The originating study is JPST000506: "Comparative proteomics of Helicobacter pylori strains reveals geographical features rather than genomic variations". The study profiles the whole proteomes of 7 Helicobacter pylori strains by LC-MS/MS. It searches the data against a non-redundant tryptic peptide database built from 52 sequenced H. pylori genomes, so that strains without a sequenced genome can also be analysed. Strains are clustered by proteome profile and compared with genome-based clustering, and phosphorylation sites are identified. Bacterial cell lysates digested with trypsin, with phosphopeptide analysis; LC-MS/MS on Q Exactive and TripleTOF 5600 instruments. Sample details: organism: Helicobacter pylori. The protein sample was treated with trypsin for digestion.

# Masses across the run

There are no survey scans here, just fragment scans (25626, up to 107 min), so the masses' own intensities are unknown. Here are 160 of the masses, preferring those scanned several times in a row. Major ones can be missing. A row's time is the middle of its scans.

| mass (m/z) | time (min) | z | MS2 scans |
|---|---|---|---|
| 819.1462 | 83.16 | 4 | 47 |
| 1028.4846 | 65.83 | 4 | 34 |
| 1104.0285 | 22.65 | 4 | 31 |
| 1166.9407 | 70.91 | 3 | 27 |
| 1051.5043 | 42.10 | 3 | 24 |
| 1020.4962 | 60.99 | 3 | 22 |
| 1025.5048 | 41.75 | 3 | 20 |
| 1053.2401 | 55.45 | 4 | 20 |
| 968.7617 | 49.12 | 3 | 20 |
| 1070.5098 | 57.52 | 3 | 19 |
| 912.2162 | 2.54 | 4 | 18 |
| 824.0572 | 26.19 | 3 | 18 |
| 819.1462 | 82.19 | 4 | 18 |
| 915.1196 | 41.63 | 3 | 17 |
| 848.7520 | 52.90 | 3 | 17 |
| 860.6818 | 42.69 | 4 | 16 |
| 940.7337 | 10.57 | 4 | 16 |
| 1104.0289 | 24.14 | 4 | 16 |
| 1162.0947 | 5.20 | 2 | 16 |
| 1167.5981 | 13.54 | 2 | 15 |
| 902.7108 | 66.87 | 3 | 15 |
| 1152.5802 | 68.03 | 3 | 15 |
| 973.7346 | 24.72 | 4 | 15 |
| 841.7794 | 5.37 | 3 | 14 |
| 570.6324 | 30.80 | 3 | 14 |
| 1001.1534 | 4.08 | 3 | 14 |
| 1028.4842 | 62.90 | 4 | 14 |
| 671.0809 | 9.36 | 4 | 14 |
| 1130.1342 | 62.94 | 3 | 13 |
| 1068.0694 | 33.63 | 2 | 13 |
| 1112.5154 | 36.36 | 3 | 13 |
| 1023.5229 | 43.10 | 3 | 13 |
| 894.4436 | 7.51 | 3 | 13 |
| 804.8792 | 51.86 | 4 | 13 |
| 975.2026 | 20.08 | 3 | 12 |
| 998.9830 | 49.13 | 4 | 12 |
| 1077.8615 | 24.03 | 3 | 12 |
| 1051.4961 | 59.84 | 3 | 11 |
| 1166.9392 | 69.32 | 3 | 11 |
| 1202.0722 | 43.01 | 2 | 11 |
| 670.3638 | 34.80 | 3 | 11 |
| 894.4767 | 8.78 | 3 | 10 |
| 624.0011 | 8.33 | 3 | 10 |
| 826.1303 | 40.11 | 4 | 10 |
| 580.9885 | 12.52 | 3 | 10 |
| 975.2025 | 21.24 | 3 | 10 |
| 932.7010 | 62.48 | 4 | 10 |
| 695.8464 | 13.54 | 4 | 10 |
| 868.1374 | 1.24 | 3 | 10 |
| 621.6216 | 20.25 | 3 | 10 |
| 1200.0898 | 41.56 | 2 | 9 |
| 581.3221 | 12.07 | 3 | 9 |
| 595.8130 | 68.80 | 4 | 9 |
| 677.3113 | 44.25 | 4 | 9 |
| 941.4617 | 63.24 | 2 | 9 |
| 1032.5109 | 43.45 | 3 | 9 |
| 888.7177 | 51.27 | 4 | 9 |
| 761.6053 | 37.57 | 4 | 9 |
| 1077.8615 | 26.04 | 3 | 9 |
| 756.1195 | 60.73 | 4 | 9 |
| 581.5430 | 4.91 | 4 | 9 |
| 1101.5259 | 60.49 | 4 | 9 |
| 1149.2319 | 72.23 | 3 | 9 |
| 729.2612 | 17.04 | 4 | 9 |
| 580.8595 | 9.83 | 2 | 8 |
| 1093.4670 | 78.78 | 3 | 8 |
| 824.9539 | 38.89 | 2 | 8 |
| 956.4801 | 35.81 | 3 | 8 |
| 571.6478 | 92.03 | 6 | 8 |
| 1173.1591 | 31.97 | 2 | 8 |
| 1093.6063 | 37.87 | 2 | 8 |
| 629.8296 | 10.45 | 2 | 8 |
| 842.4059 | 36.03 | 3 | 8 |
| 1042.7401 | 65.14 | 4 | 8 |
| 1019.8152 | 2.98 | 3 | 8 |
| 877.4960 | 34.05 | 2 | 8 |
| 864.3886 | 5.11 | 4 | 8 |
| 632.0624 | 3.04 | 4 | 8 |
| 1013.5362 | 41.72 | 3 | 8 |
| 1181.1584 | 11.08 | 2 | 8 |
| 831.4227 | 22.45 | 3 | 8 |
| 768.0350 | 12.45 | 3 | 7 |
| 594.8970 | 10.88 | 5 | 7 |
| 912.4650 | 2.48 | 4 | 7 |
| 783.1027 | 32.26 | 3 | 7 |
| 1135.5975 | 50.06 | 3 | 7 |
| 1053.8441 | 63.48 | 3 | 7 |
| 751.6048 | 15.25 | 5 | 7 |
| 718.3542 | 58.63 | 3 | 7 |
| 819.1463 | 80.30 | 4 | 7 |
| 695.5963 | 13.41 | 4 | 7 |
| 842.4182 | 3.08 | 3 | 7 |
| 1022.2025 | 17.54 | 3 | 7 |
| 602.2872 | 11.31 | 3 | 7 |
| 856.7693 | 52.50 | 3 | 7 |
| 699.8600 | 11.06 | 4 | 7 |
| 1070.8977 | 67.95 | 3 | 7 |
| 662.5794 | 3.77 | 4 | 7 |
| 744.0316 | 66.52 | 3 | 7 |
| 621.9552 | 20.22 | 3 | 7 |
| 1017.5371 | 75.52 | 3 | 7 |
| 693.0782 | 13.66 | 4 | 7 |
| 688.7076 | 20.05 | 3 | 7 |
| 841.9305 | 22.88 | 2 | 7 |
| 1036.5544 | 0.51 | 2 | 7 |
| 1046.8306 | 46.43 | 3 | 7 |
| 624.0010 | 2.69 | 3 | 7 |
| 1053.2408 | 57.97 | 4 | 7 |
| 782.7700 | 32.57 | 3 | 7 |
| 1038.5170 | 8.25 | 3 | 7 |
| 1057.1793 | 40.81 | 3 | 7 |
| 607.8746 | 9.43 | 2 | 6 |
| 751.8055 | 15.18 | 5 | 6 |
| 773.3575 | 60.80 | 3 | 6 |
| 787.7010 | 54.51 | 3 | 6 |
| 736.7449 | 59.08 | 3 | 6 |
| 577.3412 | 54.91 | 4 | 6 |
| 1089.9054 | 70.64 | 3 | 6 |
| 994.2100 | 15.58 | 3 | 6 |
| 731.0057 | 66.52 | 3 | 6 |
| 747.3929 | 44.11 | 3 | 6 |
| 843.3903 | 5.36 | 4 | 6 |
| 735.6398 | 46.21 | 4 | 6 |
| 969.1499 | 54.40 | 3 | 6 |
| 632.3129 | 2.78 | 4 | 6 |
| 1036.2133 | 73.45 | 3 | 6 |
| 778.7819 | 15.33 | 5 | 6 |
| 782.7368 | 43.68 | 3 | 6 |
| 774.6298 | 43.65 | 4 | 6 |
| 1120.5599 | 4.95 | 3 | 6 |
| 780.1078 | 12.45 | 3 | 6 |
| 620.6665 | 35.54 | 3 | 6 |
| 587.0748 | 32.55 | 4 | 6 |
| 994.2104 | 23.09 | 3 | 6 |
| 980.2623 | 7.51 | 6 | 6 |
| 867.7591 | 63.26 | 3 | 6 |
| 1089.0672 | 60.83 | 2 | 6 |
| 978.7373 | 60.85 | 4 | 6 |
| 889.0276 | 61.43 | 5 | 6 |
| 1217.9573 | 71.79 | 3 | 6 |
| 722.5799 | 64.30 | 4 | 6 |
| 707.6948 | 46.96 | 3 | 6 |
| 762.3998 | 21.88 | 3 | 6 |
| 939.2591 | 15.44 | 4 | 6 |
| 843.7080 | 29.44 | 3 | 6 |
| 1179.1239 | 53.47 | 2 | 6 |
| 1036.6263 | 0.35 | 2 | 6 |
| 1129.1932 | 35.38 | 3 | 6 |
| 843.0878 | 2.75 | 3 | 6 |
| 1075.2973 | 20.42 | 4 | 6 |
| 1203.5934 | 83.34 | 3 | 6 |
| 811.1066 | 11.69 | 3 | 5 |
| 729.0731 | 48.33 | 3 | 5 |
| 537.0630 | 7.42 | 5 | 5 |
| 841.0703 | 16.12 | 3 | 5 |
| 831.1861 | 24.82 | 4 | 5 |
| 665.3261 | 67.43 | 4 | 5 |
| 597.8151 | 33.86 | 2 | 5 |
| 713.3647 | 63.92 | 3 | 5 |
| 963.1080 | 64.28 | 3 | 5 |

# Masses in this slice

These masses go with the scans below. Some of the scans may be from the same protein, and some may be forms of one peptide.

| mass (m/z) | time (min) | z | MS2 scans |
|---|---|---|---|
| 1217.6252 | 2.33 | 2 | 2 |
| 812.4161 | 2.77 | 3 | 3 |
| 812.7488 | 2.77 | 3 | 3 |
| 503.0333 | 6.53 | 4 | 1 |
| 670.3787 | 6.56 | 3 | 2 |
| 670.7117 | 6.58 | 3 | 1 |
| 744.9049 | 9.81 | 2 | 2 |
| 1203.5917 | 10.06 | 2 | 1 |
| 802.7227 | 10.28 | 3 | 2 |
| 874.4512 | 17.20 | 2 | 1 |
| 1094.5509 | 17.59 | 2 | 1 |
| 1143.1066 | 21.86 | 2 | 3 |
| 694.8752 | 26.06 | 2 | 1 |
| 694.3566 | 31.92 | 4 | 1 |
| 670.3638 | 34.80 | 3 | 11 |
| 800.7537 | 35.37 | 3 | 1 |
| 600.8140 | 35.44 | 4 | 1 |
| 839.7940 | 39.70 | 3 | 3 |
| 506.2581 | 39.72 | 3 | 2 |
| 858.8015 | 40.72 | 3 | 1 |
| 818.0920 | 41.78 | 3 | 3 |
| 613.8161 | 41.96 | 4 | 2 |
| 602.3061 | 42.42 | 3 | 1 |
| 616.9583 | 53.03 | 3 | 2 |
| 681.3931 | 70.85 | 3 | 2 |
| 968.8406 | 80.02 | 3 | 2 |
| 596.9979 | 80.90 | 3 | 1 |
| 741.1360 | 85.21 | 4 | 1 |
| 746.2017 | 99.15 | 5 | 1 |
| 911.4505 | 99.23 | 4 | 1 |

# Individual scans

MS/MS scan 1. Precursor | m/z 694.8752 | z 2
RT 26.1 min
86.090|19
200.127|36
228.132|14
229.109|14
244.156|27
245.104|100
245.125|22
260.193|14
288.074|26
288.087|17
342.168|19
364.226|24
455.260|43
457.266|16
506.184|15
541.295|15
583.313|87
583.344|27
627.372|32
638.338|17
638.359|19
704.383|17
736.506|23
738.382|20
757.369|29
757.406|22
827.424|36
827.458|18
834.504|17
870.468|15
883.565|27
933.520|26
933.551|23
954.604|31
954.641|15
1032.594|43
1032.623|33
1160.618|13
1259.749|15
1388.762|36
Proposed peptide: N(+0.98)GDFAFLLHIIK, probability 0.60; none of these, probability 0.40
From: site-specific DNA-methyltransferase (adenine-specific) (HGK51_07420, A0ABD7CEG4), if the peptide is right
Interpreted peaks: 260.19 y2 | 288.09 b3 | 506.18 b5 | 736.51 y6 | 883.57 y7 | 954.60 y8

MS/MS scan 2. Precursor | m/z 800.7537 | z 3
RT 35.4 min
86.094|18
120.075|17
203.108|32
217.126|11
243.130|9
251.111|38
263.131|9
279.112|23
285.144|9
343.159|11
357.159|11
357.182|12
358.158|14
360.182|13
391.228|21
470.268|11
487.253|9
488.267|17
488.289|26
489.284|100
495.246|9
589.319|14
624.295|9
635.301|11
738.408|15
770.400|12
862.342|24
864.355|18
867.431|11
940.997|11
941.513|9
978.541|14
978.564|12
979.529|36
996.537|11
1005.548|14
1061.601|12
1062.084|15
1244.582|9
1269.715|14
Proposed peptide: FMIQDLLGNVYKPLGNLSSYK, probability 0.60; none of these, probability 0.40
From: Carbon starvation protein A (HK440_06470, A0AAE7ARA8), if the peptide is right
Interpreted peaks: 86.09 imm L/I | 279.11 b2 | 770.40 y14++ | 941.00 y17++

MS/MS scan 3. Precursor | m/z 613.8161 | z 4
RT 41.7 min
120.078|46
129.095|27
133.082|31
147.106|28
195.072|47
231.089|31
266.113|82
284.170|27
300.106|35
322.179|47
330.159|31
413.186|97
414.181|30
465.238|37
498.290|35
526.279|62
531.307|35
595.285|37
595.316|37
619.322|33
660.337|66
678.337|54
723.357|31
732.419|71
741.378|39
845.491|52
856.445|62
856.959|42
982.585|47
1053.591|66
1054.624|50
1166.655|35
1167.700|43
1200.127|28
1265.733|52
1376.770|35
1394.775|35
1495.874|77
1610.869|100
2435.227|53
Proposed peptide: GHAFLSQTDTEVIAHLLEETLK, probability 0.98
From: Glutamine--fructose-6-phosphate aminotransferase [isomerizing] (glmS, Q9ZJ94)
Interpreted peaks: 120.08 imm F | 413.19 b4 | 526.28 b5 | 595.29 b6-H2O | 619.32 y5 | 723.36 b7-H2O | 732.42 y6 | 741.38 b7 | 845.49 y7 | 856.45 y15++ | 1053.59 y9 | 1166.66 y10 | 1265.73 y11 | 1376.77 y12-H2O | 1394.78 y12 | 1610.87 y14

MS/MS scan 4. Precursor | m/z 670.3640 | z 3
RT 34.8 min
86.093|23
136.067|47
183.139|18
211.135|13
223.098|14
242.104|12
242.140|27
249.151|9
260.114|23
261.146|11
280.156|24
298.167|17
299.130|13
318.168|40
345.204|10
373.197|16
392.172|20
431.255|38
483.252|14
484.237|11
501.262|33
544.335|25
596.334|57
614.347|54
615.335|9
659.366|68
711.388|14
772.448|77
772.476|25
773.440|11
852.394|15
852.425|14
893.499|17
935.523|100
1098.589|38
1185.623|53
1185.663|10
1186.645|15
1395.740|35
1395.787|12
Proposed peptide: LQTSAIPLSYYLDILGNK, probability 0.99
From: Hop family outer membrane protein HopF (hopF, A0A7K1NYD2)
Interpreted peaks: 86.09 imm L/I | 318.17 y3 | 431.26 y4 | 483.25 b5-H2O | 484.24 b5-NH3 | 501.26 b5 | 544.34 y5 | 596.33 b6-H2O | 614.35 b6 | 659.37 y6 | 711.39 b7 | 772.45 y7 | 893.50 b9-H2O | 935.52 y8 | 1098.59 y9 | 1185.62 y10 | 1395.74 y12

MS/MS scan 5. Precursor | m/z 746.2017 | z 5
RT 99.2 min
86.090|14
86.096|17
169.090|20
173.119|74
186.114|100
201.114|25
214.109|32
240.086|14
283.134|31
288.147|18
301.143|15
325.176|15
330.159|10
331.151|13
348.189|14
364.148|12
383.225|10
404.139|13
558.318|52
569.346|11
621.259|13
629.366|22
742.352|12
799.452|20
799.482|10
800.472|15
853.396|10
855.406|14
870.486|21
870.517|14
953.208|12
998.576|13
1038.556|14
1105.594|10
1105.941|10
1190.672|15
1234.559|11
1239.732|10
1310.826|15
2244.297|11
Proposed peptide: NVSLSIEQYEAIHEAYQILSKALKQAGLAPLNSK, probability 0.90
From: a variant or close relative of Outer membrane protein (C2842_06075, A0AAC8N2Y4)
Interpreted peaks: 86.10 imm L/I | 348.19 y3 | 558.32 y5 | 629.37 y6 | 799.48 y8 | 870.52 y9 | 998.58 y10 | 1038.56 y28+++ | 1190.67 y22++ | 1239.73 y12

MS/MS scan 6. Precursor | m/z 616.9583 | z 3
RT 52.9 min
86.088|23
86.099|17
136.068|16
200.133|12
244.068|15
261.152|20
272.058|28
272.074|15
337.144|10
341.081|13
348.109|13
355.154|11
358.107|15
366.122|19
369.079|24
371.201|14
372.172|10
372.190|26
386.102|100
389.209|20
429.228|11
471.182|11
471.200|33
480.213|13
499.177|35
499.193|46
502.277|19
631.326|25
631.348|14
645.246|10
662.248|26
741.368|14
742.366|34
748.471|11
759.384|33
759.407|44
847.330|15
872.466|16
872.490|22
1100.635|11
Proposed peptide: C(+57.02)Q(-17.03)NLYSDLIQEIQNK, probability 0.55; C(+57.02)QN(-17.03)LYSDLIQEIQNK, probability 0.20; none of these, probability 0.25
From: Cag pathogenicity island protein 7 (cag7, A0A2Z5VEQ1), if the peptide is right
Interpreted peaks (best match): 86.10 imm L/I | 261.15 y2 | 272.07 b2 | 371.20 y6-H2O++ | 372.19 y3-NH3 | 389.21 y3 | 471.20 a4 | 499.19 b4 | 631.35 y5 | 645.25 b5-NH3 | 662.25 b5 | 742.37 y6-NH3 | 759.41 y6 | 872.49 y7

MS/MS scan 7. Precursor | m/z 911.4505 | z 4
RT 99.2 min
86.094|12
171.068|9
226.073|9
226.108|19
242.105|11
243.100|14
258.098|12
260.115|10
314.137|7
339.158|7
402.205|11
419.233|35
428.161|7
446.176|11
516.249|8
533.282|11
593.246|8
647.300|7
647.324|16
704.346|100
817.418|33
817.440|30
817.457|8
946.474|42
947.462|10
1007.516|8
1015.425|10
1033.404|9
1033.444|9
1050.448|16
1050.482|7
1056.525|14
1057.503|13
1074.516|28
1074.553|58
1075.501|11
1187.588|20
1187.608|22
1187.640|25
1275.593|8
Proposed peptide: TSAADFNNQTPQINQAQNLANTLIQELGNNPFR, probability 0.90
From: Outer membrane protein (C2842_06075, A0AAC8N2Y4)
Interpreted peaks: 86.09 imm L/I | 419.23 y3 | 516.25 y4-NH3 | 533.28 y4 | 593.25 b6 | 647.32 y5 | 704.35 y6 | 817.44 y7 | 946.47 y8 | 1033.40 b10-NH3 | 1050.45 b10 | 1056.53 y9-H2O | 1057.50 y9-NH3 | 1074.52 y9 | 1187.61 y10

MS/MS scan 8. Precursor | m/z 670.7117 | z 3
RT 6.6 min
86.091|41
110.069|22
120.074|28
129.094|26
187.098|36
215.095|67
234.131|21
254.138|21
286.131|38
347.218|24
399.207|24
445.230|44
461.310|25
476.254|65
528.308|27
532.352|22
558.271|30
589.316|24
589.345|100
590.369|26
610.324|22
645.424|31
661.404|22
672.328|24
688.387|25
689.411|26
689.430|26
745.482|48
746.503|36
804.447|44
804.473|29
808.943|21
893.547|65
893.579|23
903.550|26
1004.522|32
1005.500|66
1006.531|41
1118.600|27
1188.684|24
Proposed peptide: HGPIALVDSN(+0.98)LFTIALLSK, probability 0.50; none of these, probability 0.50
From: Glutamine--fructose-6-phosphate aminotransferase [isomerizing] (glmS, Q9ZJ94), if the peptide is right
Interpreted peaks: 110.07 imm H | 589.35 b6 | 745.48 y7 | 1005.50 b10

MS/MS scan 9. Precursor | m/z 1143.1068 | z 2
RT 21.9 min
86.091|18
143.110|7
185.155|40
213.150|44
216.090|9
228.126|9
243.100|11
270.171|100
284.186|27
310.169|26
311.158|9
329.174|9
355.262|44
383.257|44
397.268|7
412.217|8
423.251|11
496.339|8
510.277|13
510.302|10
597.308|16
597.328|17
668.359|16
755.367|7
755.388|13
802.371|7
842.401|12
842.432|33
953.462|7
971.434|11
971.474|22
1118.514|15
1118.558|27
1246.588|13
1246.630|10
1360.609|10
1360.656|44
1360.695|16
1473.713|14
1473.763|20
Proposed peptide: TINIINTVLGQFESSASSLYK, probability 0.90
From: a variant or close relative of Hop family outer membrane protein HopF (hopF, A0A7K1NYD2)
Interpreted peaks: 510.30 y4 | 597.33 y5 | 668.36 y6 | 755.39 y7 | 842.43 y8 | 953.46 y9-H2O | 971.47 y9 | 1118.56 y10 | 1246.59 y11

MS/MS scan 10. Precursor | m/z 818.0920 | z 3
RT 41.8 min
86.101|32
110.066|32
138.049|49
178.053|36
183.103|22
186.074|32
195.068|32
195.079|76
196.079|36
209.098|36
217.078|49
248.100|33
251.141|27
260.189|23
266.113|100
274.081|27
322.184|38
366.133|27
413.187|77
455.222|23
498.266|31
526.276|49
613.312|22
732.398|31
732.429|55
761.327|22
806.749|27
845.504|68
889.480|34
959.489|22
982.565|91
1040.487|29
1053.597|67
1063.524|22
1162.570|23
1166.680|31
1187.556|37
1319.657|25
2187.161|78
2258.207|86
Same neutral mass as scan 3, at another charge and at about the same time. Shared peaks include that scan's b4, b5, y7, y9 and y10.
Proposed peptide: GHAFLSQTDTEVIAHLLEETLK, probability 0.90
From: Glutamine--fructose-6-phosphate aminotransferase [isomerizing] (glmS, Q9ZJ94)
Interpreted peaks: 413.19 b4 | 526.28 b5 | 613.31 b6 | 845.50 y7 | 982.57 y8 | 1040.49 b10-H2O | 1053.60 y9 | 1166.68 y10 | 1187.56 b11 | 2187.16 y19 | 2258.21 y20

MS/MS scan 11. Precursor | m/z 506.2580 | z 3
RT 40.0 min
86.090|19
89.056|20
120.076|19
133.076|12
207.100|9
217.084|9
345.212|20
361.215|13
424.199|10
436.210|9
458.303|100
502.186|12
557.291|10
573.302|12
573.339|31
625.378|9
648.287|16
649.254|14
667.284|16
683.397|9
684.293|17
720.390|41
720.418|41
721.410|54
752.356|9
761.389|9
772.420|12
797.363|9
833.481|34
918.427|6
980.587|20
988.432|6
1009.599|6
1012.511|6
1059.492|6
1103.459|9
Proposed peptide: SSSFQFLFDLGLR, probability 0.90
From: Hop family outer membrane protein HopF (hopF, A0A7K1NYD2)
Interpreted peaks: 458.30 y4 | 573.34 y5 | 667.28 b6-NH3 | 684.29 b6 | 720.39 y6 | 797.36 b7 | 833.48 y7 | 1059.49 b9

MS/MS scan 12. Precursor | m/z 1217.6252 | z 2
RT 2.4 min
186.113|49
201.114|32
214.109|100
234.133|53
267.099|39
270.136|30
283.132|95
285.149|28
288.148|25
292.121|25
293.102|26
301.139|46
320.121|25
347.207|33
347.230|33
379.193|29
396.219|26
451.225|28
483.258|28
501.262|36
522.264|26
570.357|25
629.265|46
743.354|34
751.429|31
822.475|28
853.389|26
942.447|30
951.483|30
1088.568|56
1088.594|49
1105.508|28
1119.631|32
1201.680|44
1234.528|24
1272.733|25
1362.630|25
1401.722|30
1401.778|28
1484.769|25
Proposed peptide: NVSLSIKQYEAIHEAYQILSK, probability 0.90
From: a variant or close relative of Outer membrane protein (C2842_06075, A0AAC8N2Y4)
Interpreted peaks: 347.23 y3 | 396.22 b4-H2O | 451.23 internal EAIH | 483.26 b5-H2O | 501.26 b5 | 570.36 y5-H2O | 751.43 y6 | 822.48 y7 | 1088.57 y9 | 1201.68 y10 | 1401.72 y12

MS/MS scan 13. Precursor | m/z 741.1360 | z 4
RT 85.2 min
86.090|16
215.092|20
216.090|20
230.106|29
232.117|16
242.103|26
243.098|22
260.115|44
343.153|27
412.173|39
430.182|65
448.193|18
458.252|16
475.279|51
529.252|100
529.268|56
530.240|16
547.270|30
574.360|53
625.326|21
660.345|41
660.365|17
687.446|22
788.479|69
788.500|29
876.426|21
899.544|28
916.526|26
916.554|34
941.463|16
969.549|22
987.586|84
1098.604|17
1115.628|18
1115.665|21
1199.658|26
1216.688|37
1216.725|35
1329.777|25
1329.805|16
Proposed peptide: (+57.02)-TTTSVIDTTNDAQNLLTQAQTIVNTLK, probability 0.30; none of these, probability 0.70
From: Outer membrane protein (C2842_06075, A0AAC8N2Y4), if the peptide is right
Interpreted peaks: 475.28 y4 | 529.27 b5-H2O | 547.27 b5 | 574.36 y5 | 660.37 b6 | 687.45 y6 | 788.48 y7 | 876.43 b8 | 916.55 y8 | 987.59 y9 | 1098.60 y10-NH3 | 1115.63 y10 | 1199.66 y11-NH3 | 1216.69 y11 | 1329.78 y12

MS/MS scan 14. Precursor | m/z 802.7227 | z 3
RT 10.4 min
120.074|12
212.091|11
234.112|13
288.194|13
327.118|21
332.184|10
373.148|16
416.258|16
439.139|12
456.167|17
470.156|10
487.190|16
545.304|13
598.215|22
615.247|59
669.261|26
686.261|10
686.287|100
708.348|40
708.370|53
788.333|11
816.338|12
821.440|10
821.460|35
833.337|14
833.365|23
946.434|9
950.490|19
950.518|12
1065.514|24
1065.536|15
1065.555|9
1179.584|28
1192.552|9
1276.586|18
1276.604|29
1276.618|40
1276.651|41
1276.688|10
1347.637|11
Proposed peptide: (-17.03)-QFNNQAFLIAPNDELYEQIR, probability 0.50; (-17.03)-QFNNQAFLIAPNDEIYEQIR, probability 0.50
From: Plasminogen-binding protein PgbA (pgbA, Q9ZLW8)
Interpreted peaks (best match): 373.15 b3 | 416.26 y3 | 487.19 b4 | 545.30 y4 | 598.22 b5-NH3 | 615.25 b5 | 669.26 b6-NH3 | 686.29 b6 | 708.37 y5 | 816.34 b7-NH3 | 821.46 y6 | 833.37 b7 | 946.43 b8 | 950.49 y7 | 1065.51 y8 | 1065.54 y18-H2O++ | 1179.58 y9 | 1276.62 y10 | 1347.64 y11

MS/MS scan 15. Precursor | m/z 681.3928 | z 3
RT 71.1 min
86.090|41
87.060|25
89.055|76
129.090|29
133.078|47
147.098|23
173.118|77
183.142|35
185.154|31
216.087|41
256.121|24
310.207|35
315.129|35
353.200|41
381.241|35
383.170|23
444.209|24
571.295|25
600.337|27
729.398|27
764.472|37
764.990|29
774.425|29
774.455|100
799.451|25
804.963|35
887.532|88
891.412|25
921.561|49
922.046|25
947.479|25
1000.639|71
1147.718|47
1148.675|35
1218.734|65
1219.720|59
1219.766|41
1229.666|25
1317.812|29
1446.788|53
Proposed peptide: SLNEAPIVAFILPNLFKR, probability 0.90
From: SAM-dependent methyltransferase (RGC63_04170, A0AAW9KKV5)
Interpreted peaks: 315.13 internal NEA | 444.21 b4 | 764.47 y13++ | 774.46 y6 | 887.53 y7 | 1000.64 y8 | 1147.72 y9 | 1218.73 y10 | 1317.81 y11

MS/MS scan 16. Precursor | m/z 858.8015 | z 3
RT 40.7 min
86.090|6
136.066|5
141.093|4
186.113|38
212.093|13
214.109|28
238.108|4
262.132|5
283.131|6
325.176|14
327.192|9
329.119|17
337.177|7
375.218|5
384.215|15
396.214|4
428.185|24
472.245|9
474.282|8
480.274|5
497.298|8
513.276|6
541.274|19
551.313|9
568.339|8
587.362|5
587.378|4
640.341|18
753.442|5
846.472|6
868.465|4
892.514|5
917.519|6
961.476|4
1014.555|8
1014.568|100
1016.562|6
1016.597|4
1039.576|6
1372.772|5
Proposed peptide: (+57.02)-GVIGLAPNLFYGTSIPAC(+57.02)VIVLDK, probability 0.35; none of these, probability 0.65
From: site-specific DNA-methyltransferase (adenine-specific) (HGK51_07420, A0ABD7CEG4), if the peptide is right
Interpreted peaks: 375.22 y3 | 541.27 internal PAC(+57.02)VI | 568.34 b6 | 587.38 y5 | 846.47 y7 | 892.51 b9 | 917.52 y8 | 1014.57 y9 | 1039.58 b10 | 1372.77 y13

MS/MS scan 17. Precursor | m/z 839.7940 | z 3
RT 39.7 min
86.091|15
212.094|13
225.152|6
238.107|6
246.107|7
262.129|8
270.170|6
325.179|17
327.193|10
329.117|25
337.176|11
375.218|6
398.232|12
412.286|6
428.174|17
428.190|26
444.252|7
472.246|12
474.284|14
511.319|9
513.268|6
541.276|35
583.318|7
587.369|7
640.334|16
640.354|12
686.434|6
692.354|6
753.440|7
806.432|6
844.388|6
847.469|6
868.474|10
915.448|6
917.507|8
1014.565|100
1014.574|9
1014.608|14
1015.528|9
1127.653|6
Proposed peptide: GVIGLAPNLFYGTSIPAC(+57.02)VIVLDK, probability 0.90
From: site-specific DNA-methyltransferase (adenine-specific) (HGK51_07420, A0ABD7CEG4)
Interpreted peaks: 246.11 internal GTS | 327.19 b4 | 375.22 y3 | 428.19 internal PAC(+57.02)V | 474.28 y4 | 511.32 b6 | 541.28 internal PAC(+57.02)VI | 587.37 y5 | 686.43 y6 | 917.51 y8 | 1014.57 y9 | 1127.65 y10

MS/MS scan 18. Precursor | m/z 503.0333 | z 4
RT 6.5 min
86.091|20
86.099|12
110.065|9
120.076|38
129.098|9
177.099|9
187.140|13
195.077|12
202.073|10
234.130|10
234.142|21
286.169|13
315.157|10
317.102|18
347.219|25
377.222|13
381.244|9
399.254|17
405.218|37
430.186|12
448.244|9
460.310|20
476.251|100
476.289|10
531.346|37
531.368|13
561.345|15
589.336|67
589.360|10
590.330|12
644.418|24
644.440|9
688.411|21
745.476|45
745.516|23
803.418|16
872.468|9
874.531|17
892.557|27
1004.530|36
Proposed peptide: HGPIALVDSNLFTIALLSK, probability 0.99
From: Glutamine--fructose-6-phosphate aminotransferase [isomerizing] (glmS, Q9ZJ94)
Interpreted peaks: 86.10 imm L/I | 234.14 y2 | 286.17 b6-H2O++ | 399.25 internal TIAL | 405.22 b4 | 460.31 y4 | 476.25 b5 | 531.35 y5 | 561.35 a6 | 589.34 b6 | 644.44 y6 | 688.41 b7 | 745.48 y7 | 872.47 b9-H2O | 874.53 y8-H2O | 892.56 y8 | 1004.53 b10

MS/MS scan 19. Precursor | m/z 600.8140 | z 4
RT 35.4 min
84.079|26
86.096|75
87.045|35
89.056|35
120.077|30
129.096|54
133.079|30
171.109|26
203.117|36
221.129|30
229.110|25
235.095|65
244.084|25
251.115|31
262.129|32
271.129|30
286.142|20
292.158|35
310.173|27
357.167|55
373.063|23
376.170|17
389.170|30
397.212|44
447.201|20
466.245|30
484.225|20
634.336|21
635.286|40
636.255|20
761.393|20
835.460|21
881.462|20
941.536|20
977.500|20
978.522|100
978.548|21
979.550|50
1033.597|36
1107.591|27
Proposed peptide: FMIQDLLGNVYKPLGNLSSYK, probability 0.90
From: Carbon starvation protein A (HK440_06470, A0AAE7ARA8)
Interpreted peaks: 86.10 imm L/I | 310.17 y2 | 397.21 y3 | 635.29 b5 | 761.39 y14-H2O++ | 881.46 y8 | 978.52 y9

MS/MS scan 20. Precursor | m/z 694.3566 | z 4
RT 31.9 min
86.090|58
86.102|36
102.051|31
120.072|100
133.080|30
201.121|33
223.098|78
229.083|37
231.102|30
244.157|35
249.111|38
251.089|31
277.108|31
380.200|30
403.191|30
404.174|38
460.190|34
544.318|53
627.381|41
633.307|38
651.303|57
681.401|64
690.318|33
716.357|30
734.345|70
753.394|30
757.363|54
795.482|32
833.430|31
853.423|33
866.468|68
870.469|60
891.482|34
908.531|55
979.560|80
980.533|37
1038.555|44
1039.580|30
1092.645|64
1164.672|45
Proposed peptide: TPTGFFTLEFENNLALLNAHHFLK, probability 0.60; none of these, probability 0.40
From: Pyridoxal phosphate-dependent aminotransferase family protein (HGK51_02940, A0ABD7CBT9), if the peptide is right
Interpreted peaks: 544.32 y4 | 633.31 b6-H2O | 651.30 b6 | 734.35 b7-H2O | 866.47 y7 | 979.56 y8 | 1092.65 y9

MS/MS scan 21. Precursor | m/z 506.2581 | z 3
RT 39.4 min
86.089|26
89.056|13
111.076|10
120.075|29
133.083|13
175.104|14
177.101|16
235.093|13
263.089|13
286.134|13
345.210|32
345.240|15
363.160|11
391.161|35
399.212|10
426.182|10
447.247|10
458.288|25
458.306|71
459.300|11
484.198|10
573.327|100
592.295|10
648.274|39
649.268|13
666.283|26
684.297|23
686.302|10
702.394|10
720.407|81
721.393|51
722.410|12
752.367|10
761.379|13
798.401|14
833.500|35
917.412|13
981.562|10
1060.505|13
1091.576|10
The same precursor as scan 11. Shared peaks include that scan's b6, y4, y5, y6 and y7.
Proposed peptide: SSSFQFLFDLGLR, probability 0.90
From: Hop family outer membrane protein HopF (hopF, A0A7K1NYD2)
Interpreted peaks: 391.16 b4-H2O | 458.31 y4 | 573.33 y5 | 666.28 b6-H2O | 684.30 b6 | 702.39 y6-H2O | 720.41 y6 | 833.50 y7 | 1091.58 y9-NH3

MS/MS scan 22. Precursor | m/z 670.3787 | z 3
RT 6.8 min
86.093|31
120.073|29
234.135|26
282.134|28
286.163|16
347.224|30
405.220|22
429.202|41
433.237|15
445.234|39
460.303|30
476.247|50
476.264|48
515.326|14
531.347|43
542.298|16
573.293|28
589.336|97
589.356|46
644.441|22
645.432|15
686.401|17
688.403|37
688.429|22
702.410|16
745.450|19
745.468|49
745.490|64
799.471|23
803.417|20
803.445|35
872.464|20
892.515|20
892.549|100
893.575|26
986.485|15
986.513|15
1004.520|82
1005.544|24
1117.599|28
Same neutral mass as scan 18, in a different charge state and at about the same time. The peaks in common include that scan's b4, b6, b7, b10, y5, y6, y7 and y8.
Proposed peptide: HGPIALVDSNLFTIALLSK, probability 0.99
From: Glutamine--fructose-6-phosphate aminotransferase [isomerizing] (glmS, Q9ZJ94)
Interpreted peaks: 347.22 y3 | 405.22 b4 | 476.25 internal NLFT | 476.26 b5 | 531.35 y5 | 589.34 b6 | 644.44 y6 | 688.40 b7 | 745.49 y7 | 803.45 b8 | 872.46 b9-H2O | 892.55 y8 | 986.51 b10-H2O | 1004.52 b10 | 1117.60 b11

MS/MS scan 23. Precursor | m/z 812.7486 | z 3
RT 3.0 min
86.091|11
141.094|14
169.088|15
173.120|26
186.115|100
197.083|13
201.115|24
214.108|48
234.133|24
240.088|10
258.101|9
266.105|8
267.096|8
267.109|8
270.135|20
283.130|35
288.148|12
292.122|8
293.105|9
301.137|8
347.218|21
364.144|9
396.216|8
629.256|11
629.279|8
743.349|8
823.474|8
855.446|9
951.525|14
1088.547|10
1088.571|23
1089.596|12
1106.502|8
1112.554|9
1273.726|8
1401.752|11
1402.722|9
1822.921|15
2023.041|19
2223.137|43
Proposed peptide: NVSLSIEQYEAIHEAYQILSK isolated at M+1, probability 0.50; none of these, probability 0.50
From: a variant or close relative of Outer membrane protein (C2842_06075, A0AAC8N2Y4), if the peptide is right
Interpreted peaks: 396.22 b4-H2O | 951.53 y8 | 1088.57 y9 | 1401.75 y12

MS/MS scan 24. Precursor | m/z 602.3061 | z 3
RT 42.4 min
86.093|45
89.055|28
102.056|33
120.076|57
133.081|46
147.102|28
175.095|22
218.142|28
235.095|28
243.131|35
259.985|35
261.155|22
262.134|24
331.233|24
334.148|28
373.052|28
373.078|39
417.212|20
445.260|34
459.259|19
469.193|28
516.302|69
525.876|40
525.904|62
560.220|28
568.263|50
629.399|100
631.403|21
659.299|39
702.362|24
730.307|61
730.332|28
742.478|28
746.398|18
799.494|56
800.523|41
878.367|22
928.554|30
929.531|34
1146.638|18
Proposed peptide: (+57.02)-NVEC(+57.02)VAFEGLLANLAK, probability 0.65; NVE(+57.02)C(+57.02)VAFEGLLANLAK, probability 0.05; none of these, probability 0.30
From: Phosphopantetheine adenylyltransferase (coaD, O26010), if the peptide is right
Interpreted peaks (best match): 102.06 imm E | 331.23 y3 | 560.22 b4 | 629.40 y6 | 730.31 b6 | 742.48 y7 | 799.49 y8 | 928.55 y9 | 1146.64 y11

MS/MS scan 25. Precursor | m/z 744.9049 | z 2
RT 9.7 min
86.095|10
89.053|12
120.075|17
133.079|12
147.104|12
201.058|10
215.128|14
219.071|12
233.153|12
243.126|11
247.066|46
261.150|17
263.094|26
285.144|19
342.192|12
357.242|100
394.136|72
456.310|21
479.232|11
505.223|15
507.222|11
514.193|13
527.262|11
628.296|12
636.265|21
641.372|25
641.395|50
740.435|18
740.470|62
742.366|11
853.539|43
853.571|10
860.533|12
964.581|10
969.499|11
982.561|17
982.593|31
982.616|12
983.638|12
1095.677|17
Proposed peptide: MDFLEIVGQVPLK, probability 0.99
From: UDP-N-acetylglucosamine 1-carboxyvinyltransferase (murA, P56189)
Interpreted peaks: 86.10 imm L/I | 357.24 y3 | 394.14 b3 | 456.31 y4 | 479.23 a4 | 505.22 internal DFLE | 507.22 b4 | 636.27 b5 | 641.40 y6 | 740.47 y7 | 853.54 y8 | 964.58 y9-H2O | 982.59 y9 | 1095.68 y10

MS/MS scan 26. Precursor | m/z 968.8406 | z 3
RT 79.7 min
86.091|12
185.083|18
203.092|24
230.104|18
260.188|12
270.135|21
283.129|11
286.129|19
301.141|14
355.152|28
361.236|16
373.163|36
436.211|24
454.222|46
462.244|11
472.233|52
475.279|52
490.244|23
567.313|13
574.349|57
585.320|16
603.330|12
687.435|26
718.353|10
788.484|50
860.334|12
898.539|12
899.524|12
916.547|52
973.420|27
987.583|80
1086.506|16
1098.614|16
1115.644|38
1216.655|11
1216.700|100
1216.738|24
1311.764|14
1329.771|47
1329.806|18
Proposed peptide: TTTSVIDTTNDAQNLLTQAQTIVNTLK, probability 0.90
From: Outer membrane protein (C2842_06075, A0AAC8N2Y4)
Interpreted peaks: 361.24 y3 | 373.16 b4-H2O | 472.23 b5-H2O | 475.28 y4 | 490.24 b5 | 574.35 y5 | 585.32 b6-H2O | 603.33 b6 | 687.44 y6 | 718.35 b7 | 788.48 y7 | 898.54 y8-H2O | 899.52 y8-NH3 | 916.55 y8 | 987.58 y9 | 1098.61 y10-NH3 | 1115.64 y10 | 1216.70 y11 | 1311.76 y12-H2O | 1329.77 y12

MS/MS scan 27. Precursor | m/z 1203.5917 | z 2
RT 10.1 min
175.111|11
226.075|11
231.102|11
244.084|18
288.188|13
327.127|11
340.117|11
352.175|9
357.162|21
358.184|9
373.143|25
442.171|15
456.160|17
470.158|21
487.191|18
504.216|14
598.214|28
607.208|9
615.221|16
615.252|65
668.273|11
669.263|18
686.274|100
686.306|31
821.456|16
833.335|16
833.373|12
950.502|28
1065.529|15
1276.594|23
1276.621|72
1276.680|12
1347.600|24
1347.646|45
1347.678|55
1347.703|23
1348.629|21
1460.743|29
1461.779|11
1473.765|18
Proposed peptide: (-17.03)-QFNNQAFLIAPNDELYEQIR, probability 0.45; (-17.03)-QFNNQAFLIAPNDEIYEQIR, probability 0.45
From: Plasminogen-binding protein PgbA (pgbA, Q9ZLW8)
Interpreted peaks (best match): 470.16 b4-NH3 | 487.19 b4 | 615.25 b5 | 668.27 b6-H2O | 669.26 b6-NH3 | 821.46 y6 | 833.37 b7 | 950.50 y7 | 1065.53 y8 | 1276.62 y10 | 1347.65 y11 | 1460.74 y12

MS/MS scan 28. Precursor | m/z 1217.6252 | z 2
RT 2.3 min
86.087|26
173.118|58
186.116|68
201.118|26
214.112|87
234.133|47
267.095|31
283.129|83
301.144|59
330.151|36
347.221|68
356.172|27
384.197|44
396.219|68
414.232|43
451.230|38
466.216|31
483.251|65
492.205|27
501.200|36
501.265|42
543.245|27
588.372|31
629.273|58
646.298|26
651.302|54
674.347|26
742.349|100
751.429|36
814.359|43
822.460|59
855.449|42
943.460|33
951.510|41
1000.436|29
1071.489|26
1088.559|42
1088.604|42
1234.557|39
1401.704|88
The same precursor as scan 12 and at about the same time. Recurring here: scan 12's b5, y3, y6, y7, y9 and y12.
Proposed peptide: NVSLSIKQYEAIHEAYQILSK, probability 0.90
From: a variant or close relative of Outer membrane protein (C2842_06075, A0AAC8N2Y4)
Interpreted peaks: 301.14 b3 | 347.22 y3 | 396.22 b4-H2O | 414.23 b4 | 451.23 internal EAIH | 483.25 b5-H2O | 492.21 internal QYEA | 501.27 b5 | 588.37 y5 | 751.43 y6 | 822.46 y7 | 951.51 y8 | 1088.56 y9 | 1401.70 y12

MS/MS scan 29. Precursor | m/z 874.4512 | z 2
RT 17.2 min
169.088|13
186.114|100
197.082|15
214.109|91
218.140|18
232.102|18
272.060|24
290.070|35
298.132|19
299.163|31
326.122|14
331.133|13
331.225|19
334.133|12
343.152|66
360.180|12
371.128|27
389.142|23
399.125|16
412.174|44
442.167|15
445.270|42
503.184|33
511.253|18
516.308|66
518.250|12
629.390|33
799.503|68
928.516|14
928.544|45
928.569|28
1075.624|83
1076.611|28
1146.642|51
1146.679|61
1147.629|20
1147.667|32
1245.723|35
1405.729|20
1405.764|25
Proposed peptide: NVEC(+57.02)VAFEGLLANLAK, probability 0.99
From: Phosphopantetheine adenylyltransferase (coaD, O26010)
Interpreted peaks: 445.27 y4 | 503.18 b4 | 516.31 y5 | 629.39 y6 | 799.50 y8 | 928.54 y9 | 1075.62 y10 | 1146.64 y11 | 1245.72 y12 | 1405.76 y13

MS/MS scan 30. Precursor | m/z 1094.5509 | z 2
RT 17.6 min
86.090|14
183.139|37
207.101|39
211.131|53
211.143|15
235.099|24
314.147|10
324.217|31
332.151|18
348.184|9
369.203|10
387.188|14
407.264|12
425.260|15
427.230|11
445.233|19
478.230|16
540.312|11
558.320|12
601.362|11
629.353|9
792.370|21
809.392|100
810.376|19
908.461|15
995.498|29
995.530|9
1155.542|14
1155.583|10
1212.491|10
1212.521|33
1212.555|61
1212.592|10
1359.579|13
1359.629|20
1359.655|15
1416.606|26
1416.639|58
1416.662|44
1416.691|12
Proposed peptide: SFIPLITGFGC(+57.02)SVPAYMATR, probability 0.90
From: Ferrous iron transport protein B (feoB, A0A7K1P232)
Interpreted peaks: 427.23 b4-H2O | 540.31 b5-H2O | 558.32 b5 | 792.37 y7-NH3 | 809.39 y7 | 908.46 y8 | 995.50 y9 | 1155.54 y10 | 1212.56 y11 | 1359.63 y12 | 1416.64 y13

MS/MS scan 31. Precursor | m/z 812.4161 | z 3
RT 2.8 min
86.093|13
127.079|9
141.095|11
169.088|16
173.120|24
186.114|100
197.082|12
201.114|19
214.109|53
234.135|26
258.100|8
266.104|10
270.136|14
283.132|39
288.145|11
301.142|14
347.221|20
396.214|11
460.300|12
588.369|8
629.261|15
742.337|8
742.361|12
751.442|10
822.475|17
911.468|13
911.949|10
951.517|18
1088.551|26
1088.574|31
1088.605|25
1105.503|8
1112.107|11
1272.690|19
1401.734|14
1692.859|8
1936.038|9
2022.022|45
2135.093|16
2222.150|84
Proposed peptide: NVSLSIEQYEAIHEAYQILSK, probability 0.99
From: a variant or close relative of Outer membrane protein (C2842_06075, A0AAC8N2Y4)
Interpreted peaks: 588.37 y5 | 751.44 y6 | 822.48 y7 | 911.47 y15++ | 951.52 y8 | 1088.57 y9 | 1272.69 y11 | 1401.73 y12 | 1692.86 y14 | 2022.02 y17 | 2135.09 y18 | 2222.15 y19

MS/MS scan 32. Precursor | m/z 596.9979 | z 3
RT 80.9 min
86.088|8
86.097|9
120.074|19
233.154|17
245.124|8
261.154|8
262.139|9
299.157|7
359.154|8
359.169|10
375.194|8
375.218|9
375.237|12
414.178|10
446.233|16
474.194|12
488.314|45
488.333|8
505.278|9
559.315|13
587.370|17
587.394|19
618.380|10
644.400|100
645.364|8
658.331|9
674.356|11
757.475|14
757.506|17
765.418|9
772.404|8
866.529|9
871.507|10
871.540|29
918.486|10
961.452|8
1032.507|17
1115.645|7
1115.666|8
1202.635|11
Proposed peptide: FLNAIDPFNLGVLLSR, probability 0.99
From: HNH endonuclease (F7218_02105, A0A7K1NZ65)
Interpreted peaks: 86.10 imm L/I | 245.12 y2-NH3 | 375.24 y3 | 446.23 b4 | 488.31 y4 | 559.32 b5 | 587.39 y5 | 644.40 y6 | 674.36 b6 | 757.51 y7 | 871.54 y8 | 918.49 b8 | 1032.51 b9 | 1115.67 y10 | 1202.64 b11

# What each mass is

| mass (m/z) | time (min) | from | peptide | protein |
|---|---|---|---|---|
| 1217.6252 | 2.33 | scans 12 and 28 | NVSLSIKQYEAIHEAYQILSK | a variant or close relative of Outer membrane protein (A0AAC8N2Y4) |
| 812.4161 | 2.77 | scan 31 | NVSLSIEQYEAIHEAYQILSK | a variant or close relative of Outer membrane protein (A0AAC8N2Y4) |
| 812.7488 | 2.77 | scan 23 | NVSLSIEQYEAIHEAYQILSK isolated at M+1 (uncertain) | a variant or close relative of Outer membrane protein (A0AAC8N2Y4), if the peptide is right |
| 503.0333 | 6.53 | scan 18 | HGPIALVDSNLFTIALLSK | glmS |
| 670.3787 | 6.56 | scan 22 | HGPIALVDSNLFTIALLSK | glmS |
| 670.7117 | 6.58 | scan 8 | HGPIALVDSN(+0.98)LFTIALLSK (uncertain) | glmS, if the peptide is right |
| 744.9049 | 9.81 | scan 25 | MDFLEIVGQVPLK | murA |
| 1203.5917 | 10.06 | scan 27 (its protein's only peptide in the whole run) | (-17.03)-QFNNQAFLIAPNDELYEQIR (I or L uncertain) | pgbA (rests on one peptide) |
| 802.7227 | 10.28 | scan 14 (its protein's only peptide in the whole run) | (-17.03)-QFNNQAFLIAPNDELYEQIR (I or L uncertain) | pgbA (rests on one peptide) |
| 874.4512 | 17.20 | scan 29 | NVEC(+57.02)VAFEGLLANLAK | coaD |
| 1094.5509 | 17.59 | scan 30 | SFIPLITGFGC(+57.02)SVPAYMATR | feoB |
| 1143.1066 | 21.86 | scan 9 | TINIINTVLGQFESSASSLYK | a variant or close relative of hopF |
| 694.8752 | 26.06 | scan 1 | N(+0.98)GDFAFLLHIIK (uncertain) | site-specific DNA-methyltransferase (adenine-specific) (A0ABD7CEG4), if the peptide is right |
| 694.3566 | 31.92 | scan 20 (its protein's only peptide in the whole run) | TPTGFFTLEFENNLALLNAHHFLK (uncertain) | Pyridoxal phosphate-dependent aminotransferase family protein (A0ABD7CBT9), if the peptide is right (rests on one peptide) |
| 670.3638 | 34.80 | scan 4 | LQTSAIPLSYYLDILGNK | hopF |
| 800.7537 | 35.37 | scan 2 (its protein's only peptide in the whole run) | FMIQDLLGNVYKPLGNLSSYK (uncertain) | Carbon starvation protein A (A0AAE7ARA8), if the peptide is right (rests on one peptide) |
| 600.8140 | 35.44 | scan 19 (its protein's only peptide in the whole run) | FMIQDLLGNVYKPLGNLSSYK | Carbon starvation protein A (A0AAE7ARA8) (rests on one peptide) |
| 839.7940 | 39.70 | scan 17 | GVIGLAPNLFYGTSIPAC(+57.02)VIVLDK | site-specific DNA-methyltransferase (adenine-specific) (A0ABD7CEG4) |
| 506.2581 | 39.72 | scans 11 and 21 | SSSFQFLFDLGLR | hopF |
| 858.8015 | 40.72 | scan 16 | (+57.02)-GVIGLAPNLFYGTSIPAC(+57.02)VIVLDK (only a guess) | site-specific DNA-methyltransferase (adenine-specific) (A0ABD7CEG4), if the peptide is right |
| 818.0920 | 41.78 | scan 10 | GHAFLSQTDTEVIAHLLEETLK | glmS |
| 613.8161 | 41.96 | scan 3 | GHAFLSQTDTEVIAHLLEETLK | glmS |
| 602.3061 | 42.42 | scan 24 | (+57.02)-NVEC(+57.02)VAFEGLLANLAK (uncertain) | coaD, if the peptide is right |
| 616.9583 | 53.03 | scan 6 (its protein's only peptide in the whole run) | C(+57.02)Q(-17.03)NLYSDLIQEIQNK (uncertain) | cag7, if the peptide is right (rests on one peptide) |
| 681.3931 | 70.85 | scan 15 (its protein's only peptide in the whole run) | SLNEAPIVAFILPNLFKR | SAM-dependent methyltransferase (A0AAW9KKV5) (rests on one peptide) |
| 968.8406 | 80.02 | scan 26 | TTTSVIDTTNDAQNLLTQAQTIVNTLK | Outer membrane protein (A0AAC8N2Y4) |
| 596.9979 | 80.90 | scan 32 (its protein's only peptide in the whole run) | FLNAIDPFNLGVLLSR | HNH endonuclease (A0A7K1NZ65) (rests on one peptide) |
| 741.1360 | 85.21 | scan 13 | (+57.02)-TTTSVIDTTNDAQNLLTQAQTIVNTLK (only a guess) | Outer membrane protein (A0AAC8N2Y4), if the peptide is right |
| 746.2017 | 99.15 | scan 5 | NVSLSIEQYEAIHEAYQILSKALKQAGLAPLNSK | a variant or close relative of Outer membrane protein (A0AAC8N2Y4) |
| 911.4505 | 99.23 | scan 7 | TSAADFNNQTPQINQAQNLANTLIQELGNNPFR | Outer membrane protein (A0AAC8N2Y4) |

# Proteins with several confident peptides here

- Scans 3, 10, 18 and 22: 2 peptides of Glutamine--fructose-6-phosphate aminotransferase [isomerizing] (glmS, Q9ZJ94). These scans cover residues 116-137 and 496-514 of its 597 residues. Scan 8 may belong here too.
- Scans 4, 9, 11 and 21: 3 peptides of Hop family outer membrane protein HopF (hopF, A0A7K1NYD2) or of its close relatives.
- Scans 5, 7, 12, 26, 28 and 31: 5 peptides of Outer membrane protein (C2842_06075, A0AAC8N2Y4) or of its close relatives. Scans 13 and 23 may belong here too.